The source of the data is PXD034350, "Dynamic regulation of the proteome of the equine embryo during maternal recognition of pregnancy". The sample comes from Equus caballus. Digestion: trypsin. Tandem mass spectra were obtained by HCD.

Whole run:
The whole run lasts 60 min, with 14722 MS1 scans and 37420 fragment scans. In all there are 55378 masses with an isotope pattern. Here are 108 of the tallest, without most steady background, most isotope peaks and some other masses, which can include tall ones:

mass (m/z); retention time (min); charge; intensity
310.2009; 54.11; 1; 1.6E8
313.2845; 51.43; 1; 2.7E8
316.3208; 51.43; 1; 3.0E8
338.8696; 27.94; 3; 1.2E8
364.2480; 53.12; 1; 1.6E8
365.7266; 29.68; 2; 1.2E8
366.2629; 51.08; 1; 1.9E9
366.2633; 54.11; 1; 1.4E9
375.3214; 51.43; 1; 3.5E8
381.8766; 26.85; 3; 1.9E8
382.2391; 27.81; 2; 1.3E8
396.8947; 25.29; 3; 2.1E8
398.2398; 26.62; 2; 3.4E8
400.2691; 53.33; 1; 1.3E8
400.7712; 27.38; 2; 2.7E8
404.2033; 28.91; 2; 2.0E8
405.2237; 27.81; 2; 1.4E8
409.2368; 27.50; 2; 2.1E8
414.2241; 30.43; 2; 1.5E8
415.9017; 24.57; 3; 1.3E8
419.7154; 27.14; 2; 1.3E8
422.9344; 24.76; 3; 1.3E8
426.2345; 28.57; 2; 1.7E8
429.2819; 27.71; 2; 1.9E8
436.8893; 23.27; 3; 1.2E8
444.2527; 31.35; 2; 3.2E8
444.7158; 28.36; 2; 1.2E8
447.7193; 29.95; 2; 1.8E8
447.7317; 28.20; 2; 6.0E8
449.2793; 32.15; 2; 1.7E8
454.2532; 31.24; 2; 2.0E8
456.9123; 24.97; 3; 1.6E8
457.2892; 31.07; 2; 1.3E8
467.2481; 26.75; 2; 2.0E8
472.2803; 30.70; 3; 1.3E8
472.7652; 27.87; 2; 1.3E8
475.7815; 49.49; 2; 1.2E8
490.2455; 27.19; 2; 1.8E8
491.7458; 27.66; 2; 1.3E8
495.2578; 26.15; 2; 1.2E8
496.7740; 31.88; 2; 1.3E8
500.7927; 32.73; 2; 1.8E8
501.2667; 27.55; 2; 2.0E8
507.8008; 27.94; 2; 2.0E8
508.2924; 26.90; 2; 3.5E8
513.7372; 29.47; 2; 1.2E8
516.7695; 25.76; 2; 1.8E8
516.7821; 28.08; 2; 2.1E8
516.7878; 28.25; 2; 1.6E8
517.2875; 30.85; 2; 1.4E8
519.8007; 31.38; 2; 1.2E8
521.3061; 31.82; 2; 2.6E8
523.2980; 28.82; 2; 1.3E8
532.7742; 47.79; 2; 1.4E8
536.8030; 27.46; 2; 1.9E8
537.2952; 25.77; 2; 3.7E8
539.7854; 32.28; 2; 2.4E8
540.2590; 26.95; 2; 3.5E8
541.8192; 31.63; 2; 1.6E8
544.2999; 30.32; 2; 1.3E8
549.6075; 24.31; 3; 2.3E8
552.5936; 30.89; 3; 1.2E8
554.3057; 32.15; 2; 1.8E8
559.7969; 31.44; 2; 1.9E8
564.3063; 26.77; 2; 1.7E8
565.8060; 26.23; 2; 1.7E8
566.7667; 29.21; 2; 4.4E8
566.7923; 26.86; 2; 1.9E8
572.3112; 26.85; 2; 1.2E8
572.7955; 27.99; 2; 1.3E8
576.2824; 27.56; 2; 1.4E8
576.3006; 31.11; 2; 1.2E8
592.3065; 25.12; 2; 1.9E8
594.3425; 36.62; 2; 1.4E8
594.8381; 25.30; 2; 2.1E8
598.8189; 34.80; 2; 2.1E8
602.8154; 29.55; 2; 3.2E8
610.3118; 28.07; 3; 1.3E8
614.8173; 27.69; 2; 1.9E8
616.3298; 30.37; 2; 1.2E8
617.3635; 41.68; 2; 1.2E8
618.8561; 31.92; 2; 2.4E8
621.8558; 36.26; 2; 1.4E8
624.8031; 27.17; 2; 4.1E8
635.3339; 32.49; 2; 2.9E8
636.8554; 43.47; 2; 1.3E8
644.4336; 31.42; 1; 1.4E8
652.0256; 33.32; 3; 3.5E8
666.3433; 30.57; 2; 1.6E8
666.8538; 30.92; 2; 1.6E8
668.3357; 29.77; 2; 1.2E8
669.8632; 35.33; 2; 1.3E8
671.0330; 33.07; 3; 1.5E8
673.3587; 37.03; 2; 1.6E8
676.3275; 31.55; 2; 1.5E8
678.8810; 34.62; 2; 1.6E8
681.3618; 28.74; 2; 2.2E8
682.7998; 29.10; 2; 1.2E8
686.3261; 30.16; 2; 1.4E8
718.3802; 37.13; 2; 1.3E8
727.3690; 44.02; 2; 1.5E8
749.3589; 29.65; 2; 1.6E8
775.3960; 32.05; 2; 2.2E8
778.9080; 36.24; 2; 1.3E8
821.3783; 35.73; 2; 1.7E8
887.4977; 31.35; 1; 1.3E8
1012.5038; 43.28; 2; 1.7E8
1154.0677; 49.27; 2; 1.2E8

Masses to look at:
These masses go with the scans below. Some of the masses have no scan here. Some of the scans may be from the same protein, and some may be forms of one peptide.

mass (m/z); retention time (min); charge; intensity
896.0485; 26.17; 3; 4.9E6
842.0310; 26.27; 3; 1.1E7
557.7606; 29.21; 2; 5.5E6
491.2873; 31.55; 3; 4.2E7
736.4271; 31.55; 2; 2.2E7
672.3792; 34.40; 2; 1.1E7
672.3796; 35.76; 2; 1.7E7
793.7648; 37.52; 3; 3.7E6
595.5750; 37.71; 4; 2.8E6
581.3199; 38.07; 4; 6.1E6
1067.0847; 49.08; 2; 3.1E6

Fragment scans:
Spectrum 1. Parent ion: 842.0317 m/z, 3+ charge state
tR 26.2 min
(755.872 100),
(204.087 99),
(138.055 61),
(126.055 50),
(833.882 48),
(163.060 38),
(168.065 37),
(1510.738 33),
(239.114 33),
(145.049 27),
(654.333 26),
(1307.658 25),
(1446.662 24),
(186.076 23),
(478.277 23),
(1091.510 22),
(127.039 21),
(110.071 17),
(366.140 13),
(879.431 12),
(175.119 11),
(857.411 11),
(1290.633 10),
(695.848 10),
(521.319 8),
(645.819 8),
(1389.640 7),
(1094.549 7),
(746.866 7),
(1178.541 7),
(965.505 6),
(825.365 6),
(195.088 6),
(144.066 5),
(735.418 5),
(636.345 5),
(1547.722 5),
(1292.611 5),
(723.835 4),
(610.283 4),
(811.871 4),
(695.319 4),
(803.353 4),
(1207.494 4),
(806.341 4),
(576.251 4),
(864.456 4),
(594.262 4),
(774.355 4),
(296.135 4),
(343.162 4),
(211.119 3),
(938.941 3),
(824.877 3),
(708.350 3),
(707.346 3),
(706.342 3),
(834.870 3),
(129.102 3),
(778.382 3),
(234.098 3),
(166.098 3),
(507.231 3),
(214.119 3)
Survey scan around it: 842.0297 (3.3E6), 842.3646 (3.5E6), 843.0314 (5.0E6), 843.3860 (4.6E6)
What each peak is:
| m/z | ion |
|---|---|
| 138.06 | oxonium HexNAc fragment |
| 144.07 | oxonium HexNAc fragment |
| 168.07 | oxonium HexNAc-2H2O |
| 175.12 | y1 |
| 186.08 | oxonium HexNAc-H2O |
| 204.09 | oxonium HexNAc |
| 214.12 | b2 |
| 343.16 | b3 |
| 366.14 | oxonium HexHexNAc |
| 521.32 | y4 |
| 636.35 | y5 |
| 654.33 | Y0^2 |
| 735.42 | y6 |
| 755.87 | Y1^2 |
| 857.41 | Y2^2 |
| 864.46 | y7 |
| 965.51 | y8 |
| 1094.55 | y9 |
| 1307.66 | Y0 |
| 1510.74 | Y1 |
Leading candidate: VN[Glycan:HexNAc2Hex5]ETEVDFAKR
Reliability: 0.90
From: Cellular repressor of E1A stimulateds 1 (CREG1, F6XUV6)

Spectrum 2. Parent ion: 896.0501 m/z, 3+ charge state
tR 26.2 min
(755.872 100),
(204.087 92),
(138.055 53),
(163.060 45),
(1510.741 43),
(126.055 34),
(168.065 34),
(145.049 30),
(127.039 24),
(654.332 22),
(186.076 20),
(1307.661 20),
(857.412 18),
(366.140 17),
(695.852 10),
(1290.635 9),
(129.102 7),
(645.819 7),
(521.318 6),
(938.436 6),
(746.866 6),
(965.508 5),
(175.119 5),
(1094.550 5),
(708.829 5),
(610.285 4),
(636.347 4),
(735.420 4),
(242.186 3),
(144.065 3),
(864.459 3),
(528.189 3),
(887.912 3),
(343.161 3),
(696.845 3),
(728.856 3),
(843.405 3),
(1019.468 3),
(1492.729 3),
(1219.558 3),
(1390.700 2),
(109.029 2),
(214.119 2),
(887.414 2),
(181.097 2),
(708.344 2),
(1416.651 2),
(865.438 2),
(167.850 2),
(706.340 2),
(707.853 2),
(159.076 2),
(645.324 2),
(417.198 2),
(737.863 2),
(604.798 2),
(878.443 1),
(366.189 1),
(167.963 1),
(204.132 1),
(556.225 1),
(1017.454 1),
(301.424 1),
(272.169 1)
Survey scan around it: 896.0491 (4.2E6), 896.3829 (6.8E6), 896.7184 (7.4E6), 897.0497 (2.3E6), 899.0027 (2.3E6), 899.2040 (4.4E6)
What each peak is:
| m/z | ion |
|---|---|
| 138.06 | oxonium HexNAc fragment |
| 144.07 | oxonium HexNAc fragment |
| 168.07 | oxonium HexNAc-2H2O |
| 175.12 | y1 |
| 186.08 | oxonium HexNAc-H2O |
| 204.09 | oxonium HexNAc |
| 214.12 | b2 |
| 343.16 | b3 |
| 366.14 | oxonium HexHexNAc |
| 521.32 | y4 |
| 528.19 | oxonium Hex2HexNAc |
| 556.23 | b5-17 |
| 604.80 | y10^2 |
| 636.35 | y5 |
| 654.33 | Y0^2 |
| 735.42 | y6 |
| 755.87 | Y1^2 |
| 857.41 | Y2^2 |
| 864.46 | y7 |
| 938.44 | Y3^2 |
| 965.51 | y8 |
| 1019.47 | Y4^2 |
| 1094.55 | y9 |
| 1307.66 | Y0 |
| 1510.74 | Y1 |
Leading candidate: VN[Glycan:HexNAc2Hex6]ETEVDFAKR
Reliability: 0.90
From: Cellular repressor of E1A stimulateds 1 (CREG1, F6XUV6)

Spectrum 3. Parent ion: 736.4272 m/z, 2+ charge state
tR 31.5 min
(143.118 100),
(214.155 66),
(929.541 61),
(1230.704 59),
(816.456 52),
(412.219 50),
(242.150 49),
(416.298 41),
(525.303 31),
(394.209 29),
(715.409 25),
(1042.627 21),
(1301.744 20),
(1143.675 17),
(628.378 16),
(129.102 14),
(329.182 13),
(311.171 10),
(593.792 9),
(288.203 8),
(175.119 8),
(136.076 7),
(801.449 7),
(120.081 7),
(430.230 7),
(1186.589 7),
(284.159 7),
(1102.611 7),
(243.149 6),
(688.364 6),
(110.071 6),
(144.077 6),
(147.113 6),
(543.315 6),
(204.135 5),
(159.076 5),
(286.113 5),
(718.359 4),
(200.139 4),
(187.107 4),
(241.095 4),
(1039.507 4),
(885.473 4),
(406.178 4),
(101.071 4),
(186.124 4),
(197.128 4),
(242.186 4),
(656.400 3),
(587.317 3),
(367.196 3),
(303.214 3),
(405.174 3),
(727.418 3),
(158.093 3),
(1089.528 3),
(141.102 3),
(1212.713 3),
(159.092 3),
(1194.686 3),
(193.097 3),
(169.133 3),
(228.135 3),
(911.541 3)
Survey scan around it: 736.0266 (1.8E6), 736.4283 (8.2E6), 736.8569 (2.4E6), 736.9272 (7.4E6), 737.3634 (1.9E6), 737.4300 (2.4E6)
What each peak is:
| m/z | ion |
|---|---|
| 129.10 | y1-18 |
| 143.12 | a1 |
| 147.11 | y1 |
| 159.08 | internal AS |
| 214.16 | a2 |
| 242.15 | b2 |
| 303.21 | y2 |
| 311.17 | b3-18 |
| 329.18 | b3 |
| 412.22 | b4-18 |
| 416.30 | y3 |
| 430.23 | b4 |
| 525.30 | b5-18 |
| 543.32 | b5 |
| 628.38 | y5 |
| 656.40 | b6 |
| 715.41 | y6 |
| 727.42 | p-18^2 |
| 816.46 | y7 |
| 929.54 | y8 |
| 1042.63 | y9 |
| 1143.68 | y10 |
| 1230.70 | y11 |
| 1301.74 | y12 |
Leading candidate: [Carbamidomethyl]-IASTILTSPDLRK
Reliability: 0.85
From: Aspartate aminotransferase, mitochondrial (GOT2, P08907)

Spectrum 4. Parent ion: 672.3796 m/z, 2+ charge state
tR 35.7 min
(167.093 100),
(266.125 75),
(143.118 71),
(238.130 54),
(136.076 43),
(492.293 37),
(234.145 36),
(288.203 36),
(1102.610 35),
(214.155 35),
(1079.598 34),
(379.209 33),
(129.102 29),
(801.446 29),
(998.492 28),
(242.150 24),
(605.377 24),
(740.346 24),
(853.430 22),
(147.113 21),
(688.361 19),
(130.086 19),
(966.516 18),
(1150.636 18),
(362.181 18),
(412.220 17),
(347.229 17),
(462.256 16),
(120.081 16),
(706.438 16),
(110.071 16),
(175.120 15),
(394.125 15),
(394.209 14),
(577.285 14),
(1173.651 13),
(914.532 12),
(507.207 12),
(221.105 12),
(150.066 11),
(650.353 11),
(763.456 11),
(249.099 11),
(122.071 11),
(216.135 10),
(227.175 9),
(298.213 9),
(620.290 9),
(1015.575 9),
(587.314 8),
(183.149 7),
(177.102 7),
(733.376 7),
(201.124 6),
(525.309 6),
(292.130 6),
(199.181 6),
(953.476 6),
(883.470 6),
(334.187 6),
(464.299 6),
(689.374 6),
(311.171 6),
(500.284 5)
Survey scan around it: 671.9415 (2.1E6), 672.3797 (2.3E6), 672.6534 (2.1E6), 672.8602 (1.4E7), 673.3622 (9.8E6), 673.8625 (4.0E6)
Compared with scan 3, this peptide measures about 128.10 Da lighter. The peaks in common include that scan's b2. Moved by the same mass: scan 3's y2 to 175.12 (y1 here), y3 to 288.20 (y2 here), y5 to 500.28 (y4 here), y6 to 587.31 (y5 here), y7 to 688.36 (y6 here).
What each peak is:
| m/z | ion |
|---|---|
| 143.12 | a1 |
| 175.12 | y1 |
| 214.16 | a2 |
| 242.15 | b2 |
| 288.20 | y2 |
| 311.17 | b3-18 |
| 412.22 | b4-18 |
| 500.28 | y4 |
| 525.31 | b5-18 |
| 587.31 | y5 |
| 688.36 | y6 |
| 801.45 | y7 |
| 914.53 | y8 |
| 1015.58 | y9 |
| 1102.61 | y10 |
| 1173.65 | y11 |
Leading candidate: [Carbamidomethyl]-IASTILTSPDLR
Reliability: 0.80
From: Aspartate aminotransferase, mitochondrial (GOT2, P08907), if the peptide is right

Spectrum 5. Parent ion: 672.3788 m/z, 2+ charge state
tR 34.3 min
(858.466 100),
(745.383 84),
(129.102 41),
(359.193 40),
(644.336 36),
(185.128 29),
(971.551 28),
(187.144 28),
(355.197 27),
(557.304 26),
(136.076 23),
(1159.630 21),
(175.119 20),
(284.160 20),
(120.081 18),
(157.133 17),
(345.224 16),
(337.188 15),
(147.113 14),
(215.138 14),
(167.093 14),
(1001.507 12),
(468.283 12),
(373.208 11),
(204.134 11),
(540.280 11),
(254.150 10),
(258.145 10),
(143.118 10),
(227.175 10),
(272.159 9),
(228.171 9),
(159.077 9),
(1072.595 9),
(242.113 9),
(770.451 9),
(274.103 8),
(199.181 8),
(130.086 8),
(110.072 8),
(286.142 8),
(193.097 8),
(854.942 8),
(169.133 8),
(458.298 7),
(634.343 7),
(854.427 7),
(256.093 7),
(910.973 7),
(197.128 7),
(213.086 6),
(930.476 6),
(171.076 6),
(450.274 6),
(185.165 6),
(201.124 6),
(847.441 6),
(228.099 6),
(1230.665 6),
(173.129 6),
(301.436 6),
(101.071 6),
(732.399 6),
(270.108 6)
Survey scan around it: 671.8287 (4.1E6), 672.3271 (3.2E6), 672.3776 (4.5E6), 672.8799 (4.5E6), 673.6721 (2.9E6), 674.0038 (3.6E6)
What each peak is:
| m/z | ion |
|---|---|
| 157.13 | a2 |
| 159.08 | internal AS |
| 175.12 | y1 |
| 185.13 | b2 |
| 187.14 | internal TI-28 |
| 197.13 | internal TI-18 |
| 199.18 | internal IL-28 |
| 215.14 | internal TI |
| 227.18 | internal IL |
| 242.11 | internal PD[Carbamidomethyl]-28 |
| 254.15 | b3-18 |
| 258.15 | internal D[Carbamidomethyl]L-28 |
| 270.11 | internal PD[Carbamidomethyl] |
| 272.16 | b3 |
| 286.14 | internal D[Carbamidomethyl]L |
| 355.20 | b4-18 |
| 373.21 | b4 |
| 468.28 | b5-18 |
| 540.28 | y4-17 |
| 557.30 | y4 |
| 644.34 | y5 |
| 745.38 | y6 |
| 858.47 | y7 |
| 971.55 | y8 |
| 1072.60 | y9 |
| 1159.63 | y10 |
| 1230.67 | y11 |
Leading candidate: IASTILTSPD[Carbamidomethyl]LR
Reliability: 0.25
From: Aspartate aminotransferase, mitochondrial (GOT2, P08907), if the peptide is right

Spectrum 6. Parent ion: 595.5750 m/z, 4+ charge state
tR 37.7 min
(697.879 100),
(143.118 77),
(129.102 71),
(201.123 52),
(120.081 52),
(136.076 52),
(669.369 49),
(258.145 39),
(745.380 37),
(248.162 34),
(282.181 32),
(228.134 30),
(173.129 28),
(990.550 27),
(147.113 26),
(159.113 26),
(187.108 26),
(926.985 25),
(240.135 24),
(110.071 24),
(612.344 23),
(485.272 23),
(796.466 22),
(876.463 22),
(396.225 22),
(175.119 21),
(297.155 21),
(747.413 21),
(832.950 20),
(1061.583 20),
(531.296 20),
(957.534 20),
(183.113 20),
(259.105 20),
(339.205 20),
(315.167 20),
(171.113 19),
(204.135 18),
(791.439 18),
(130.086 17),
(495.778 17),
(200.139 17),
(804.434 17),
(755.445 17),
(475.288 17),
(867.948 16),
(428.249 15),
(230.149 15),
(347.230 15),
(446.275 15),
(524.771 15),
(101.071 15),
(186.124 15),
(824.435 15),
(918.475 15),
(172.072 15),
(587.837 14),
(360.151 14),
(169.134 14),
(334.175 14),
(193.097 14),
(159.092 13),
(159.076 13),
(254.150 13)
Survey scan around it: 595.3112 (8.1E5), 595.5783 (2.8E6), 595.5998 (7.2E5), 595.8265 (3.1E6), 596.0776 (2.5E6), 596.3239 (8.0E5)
What each peak is:
| m/z | ion |
|---|---|
| 101.07 | immonium Q |
| 110.07 | immonium H |
| 129.10 | y1-18 |
| 130.09 | y1-17 |
| 136.08 | immonium Y |
| 143.12 | internal VA-28 |
| 147.11 | y1 |
| 159.11 | internal SV-28 |
| 171.11 | internal VA |
| 172.07 | internal GN |
| 173.13 | a2 |
| 183.11 | b2-18 |
| 187.11 | internal SV |
| 200.14 | internal QV-28 |
| 201.12 | b2 |
| 228.13 | internal QV |
| 230.15 | y2-18 |
| 240.14 | internal SVA-18 |
| 248.16 | y2 |
| 258.15 | internal SVA |
| 259.11 | internal SGN |
| 282.18 | b3-18 |
| 315.17 | internal SVAG |
| 334.18 | internal GYL |
| 347.23 | y3 |
| 360.15 | internal TSGN |
| 428.25 | b5 |
| 475.29 | y4 |
| 495.78 | y8^2 |
| 531.30 | y9^2 |
| 587.84 | y10^2 |
| 612.34 | y5 |
| 669.37 | y11^2 |
| 697.88 | y12^2 |
| 747.41 | y13^2 |
| 796.47 | y7 |
| 804.43 | y14^2 |
| 824.44 | y15-17^2 |
| 832.95 | y15^2 |
| 867.95 | y16-17^2 |
| 876.46 | y16^2 |
| 918.48 | y17-17^2 |
| 926.99 | y17^2 |
| 990.55 | y8 |
| 1061.58 | y9 |
Leading candidate: ISVAGVTSGNVGYLAH[Carbamidomethyl]AIHQVTK
Reliability: 0.90
From: Aspartate aminotransferase, mitochondrial (GOT2, P08907)

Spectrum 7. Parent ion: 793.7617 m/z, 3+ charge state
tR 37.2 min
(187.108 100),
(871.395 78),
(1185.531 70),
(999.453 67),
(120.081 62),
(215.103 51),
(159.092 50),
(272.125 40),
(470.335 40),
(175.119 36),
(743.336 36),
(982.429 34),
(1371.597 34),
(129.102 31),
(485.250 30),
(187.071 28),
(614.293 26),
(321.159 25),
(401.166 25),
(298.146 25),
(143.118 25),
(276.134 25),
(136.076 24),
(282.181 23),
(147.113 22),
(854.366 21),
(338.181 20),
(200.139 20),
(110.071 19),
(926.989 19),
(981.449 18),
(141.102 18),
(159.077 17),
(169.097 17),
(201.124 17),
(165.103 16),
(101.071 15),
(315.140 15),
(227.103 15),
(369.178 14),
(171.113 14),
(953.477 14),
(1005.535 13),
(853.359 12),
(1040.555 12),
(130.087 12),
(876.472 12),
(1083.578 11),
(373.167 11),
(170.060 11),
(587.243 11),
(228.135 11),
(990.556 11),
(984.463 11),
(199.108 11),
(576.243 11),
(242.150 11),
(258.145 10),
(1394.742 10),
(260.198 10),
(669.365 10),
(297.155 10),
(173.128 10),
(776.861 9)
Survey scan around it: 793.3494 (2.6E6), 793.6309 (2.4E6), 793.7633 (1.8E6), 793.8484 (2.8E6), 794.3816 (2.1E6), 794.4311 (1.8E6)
What each peak is:
| m/z | ion |
|---|---|
| 101.07 | immonium Q |
| 110.07 | immonium H |
| 129.10 | y1-18 |
| 130.09 | y1-17 |
| 136.08 | immonium Y |
| 147.11 | y1 |
| 173.13 | a2 |
| 201.12 | b2 |
| 282.18 | b3-18 |
| 669.37 | y5 |
| 876.47 | y16^2 |
| 926.99 | y17^2 |
| 990.56 | y8 |
| 1040.56 | y20^2 |
| 1394.74 | y12 |
Leading candidate: ISVAGVTSGNVGYLAHAIH[Carbamidomethyl]QVTK
Reliability: 0.30
From: Aspartate aminotransferase, mitochondrial (GOT2, P08907), if the peptide is right

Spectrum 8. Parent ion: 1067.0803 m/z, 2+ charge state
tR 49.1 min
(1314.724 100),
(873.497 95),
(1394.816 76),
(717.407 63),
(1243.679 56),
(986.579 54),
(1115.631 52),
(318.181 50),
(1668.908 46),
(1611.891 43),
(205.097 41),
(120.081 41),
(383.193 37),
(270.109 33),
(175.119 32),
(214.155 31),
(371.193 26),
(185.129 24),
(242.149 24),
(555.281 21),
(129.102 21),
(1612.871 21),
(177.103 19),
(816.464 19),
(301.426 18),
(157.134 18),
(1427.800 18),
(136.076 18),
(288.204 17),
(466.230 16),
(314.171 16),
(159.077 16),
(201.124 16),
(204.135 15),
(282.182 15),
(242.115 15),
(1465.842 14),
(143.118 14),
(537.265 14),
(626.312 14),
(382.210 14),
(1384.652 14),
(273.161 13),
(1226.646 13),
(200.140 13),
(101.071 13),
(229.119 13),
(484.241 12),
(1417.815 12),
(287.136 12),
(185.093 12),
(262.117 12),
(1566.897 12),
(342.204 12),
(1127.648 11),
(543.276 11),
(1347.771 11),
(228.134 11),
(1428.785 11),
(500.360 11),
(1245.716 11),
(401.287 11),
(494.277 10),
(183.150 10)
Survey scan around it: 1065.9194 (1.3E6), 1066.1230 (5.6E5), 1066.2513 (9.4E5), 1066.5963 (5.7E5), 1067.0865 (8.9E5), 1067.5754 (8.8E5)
What each peak is:
| m/z | ion |
|---|---|
| 101.07 | immonium Q |
| 120.08 | immonium F |
| 157.13 | internal LA-28 |
| 175.12 | y1 |
| 177.10 | a2 |
| 185.09 | internal PS |
| 185.13 | internal LA |
| 201.12 | internal SL |
| 205.10 | b2 |
| 242.12 | internal GPS |
| 288.20 | y2 |
| 318.18 | b3 |
| 371.19 | internal QEL |
| 401.29 | y3 |
| 500.36 | y4 |
| 626.31 | internal PSLAQE |
| 717.41 | y6 |
| 873.50 | y8 |
| 986.58 | y9 |
| 1115.63 | y10 |
| 1226.65 | y11-17 |
| 1243.68 | y11 |
| 1314.72 | y12 |
| 1427.80 | y13 |
| 1611.89 | y15 |
| 1668.91 | y16 |
Leading candidate: GFLFGPSLAQELGVGC[Carbamidomethyl]VLIR
Reliability: 0.99
From: Adenine phosphoribosyltransferase (APRT, F6RHD5)

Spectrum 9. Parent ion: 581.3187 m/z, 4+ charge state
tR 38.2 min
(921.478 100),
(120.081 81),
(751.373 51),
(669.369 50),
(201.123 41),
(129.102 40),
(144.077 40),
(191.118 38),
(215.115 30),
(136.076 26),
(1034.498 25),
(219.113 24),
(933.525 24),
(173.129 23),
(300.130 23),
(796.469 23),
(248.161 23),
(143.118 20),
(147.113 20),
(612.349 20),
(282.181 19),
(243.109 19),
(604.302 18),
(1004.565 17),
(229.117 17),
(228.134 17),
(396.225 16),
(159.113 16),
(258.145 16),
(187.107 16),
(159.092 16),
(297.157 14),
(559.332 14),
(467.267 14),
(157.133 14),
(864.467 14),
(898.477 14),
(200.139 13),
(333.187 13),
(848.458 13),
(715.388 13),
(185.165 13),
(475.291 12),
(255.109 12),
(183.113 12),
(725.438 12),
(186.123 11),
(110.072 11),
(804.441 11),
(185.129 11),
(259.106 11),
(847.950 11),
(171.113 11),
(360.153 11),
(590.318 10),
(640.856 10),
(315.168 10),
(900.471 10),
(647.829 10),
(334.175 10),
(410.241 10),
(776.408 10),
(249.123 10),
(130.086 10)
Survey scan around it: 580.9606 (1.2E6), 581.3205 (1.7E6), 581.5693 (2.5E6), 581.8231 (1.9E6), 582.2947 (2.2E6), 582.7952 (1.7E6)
Against scan 6, the neutral mass is about 57.03 Da lighter. Shared peaks include that scan's b2, y1, y2, y4, y5 and y7. Moved by the same mass, divided by the ion's charge: scan 6's y8 to 933.53, y8^2 to 467.27, y9 to 1004.57, y10^2 to 559.33, y11^2 to 640.86.
What each peak is:
| m/z | ion |
|---|---|
| 110.07 | immonium H |
| 129.10 | y1-18 |
| 130.09 | y1-17 |
| 136.08 | immonium Y |
| 147.11 | y1 |
| 173.13 | a2 |
| 183.11 | b2-18 |
| 201.12 | b2 |
| 228.13 | internal VAG |
| 248.16 | y2 |
| 258.15 | internal SVA |
| 259.11 | internal SGN |
| 282.18 | b3-18 |
| 315.17 | internal SVAG |
| 334.18 | internal GYL |
| 360.15 | internal TSGN |
| 410.24 | b5-18 |
| 467.27 | y8^2 |
| 475.29 | y4 |
| 559.33 | y10^2 |
| 612.35 | y5 |
| 640.86 | y11^2 |
| 669.37 | y12^2 |
| 715.39 | b8 |
| 725.44 | y6 |
| 796.47 | y7 |
| 804.44 | y15^2 |
| 847.95 | y16^2 |
| 848.46 | y16^2+i |
| 898.48 | y17^2 |
| 933.53 | y8 |
| 1004.57 | y9 |
Leading candidate: ISVAGVTSGNVGYLAHAIHQVTK
Reliability: 0.99
From: Aspartate aminotransferase, mitochondrial (GOT2, P08907)

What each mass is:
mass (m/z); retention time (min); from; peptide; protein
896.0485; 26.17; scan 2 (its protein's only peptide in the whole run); VN[Glycan:HexNAc2Hex6]ETEVDFAKR; CREG1 (rests on one peptide)
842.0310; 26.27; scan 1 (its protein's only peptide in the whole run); VN[Glycan:HexNAc2Hex5]ETEVDFAKR; CREG1 (rests on one peptide)
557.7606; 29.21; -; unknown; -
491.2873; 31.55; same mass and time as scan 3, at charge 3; [Carbamidomethyl]-IASTILTSPDLRK; GOT2
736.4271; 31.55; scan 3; [Carbamidomethyl]-IASTILTSPDLRK; GOT2
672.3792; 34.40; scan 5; IASTILTSPD[Carbamidomethyl]LR (only a guess); GOT2, if the peptide is right
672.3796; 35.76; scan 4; [Carbamidomethyl]-IASTILTSPDLR (uncertain); GOT2, if the peptide is right
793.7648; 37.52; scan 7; ISVAGVTSGNVGYLAHAIH[Carbamidomethyl]QVTK (only a guess); GOT2, if the peptide is right
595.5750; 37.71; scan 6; ISVAGVTSGNVGYLAH[Carbamidomethyl]AIHQVTK; GOT2
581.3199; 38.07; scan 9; ISVAGVTSGNVGYLAHAIHQVTK; GOT2
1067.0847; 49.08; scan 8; GFLFGPSLAQELGVGC[Carbamidomethyl]VLIR; APRT

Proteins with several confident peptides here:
- Scans 3, 6 and 9: 2 peptides of Aspartate aminotransferase, mitochondrial (GOT2, P08907). These scans cover residues 297-309 and 379-401 of its 401 residues. Scans 4, 5 and 7 may belong here too.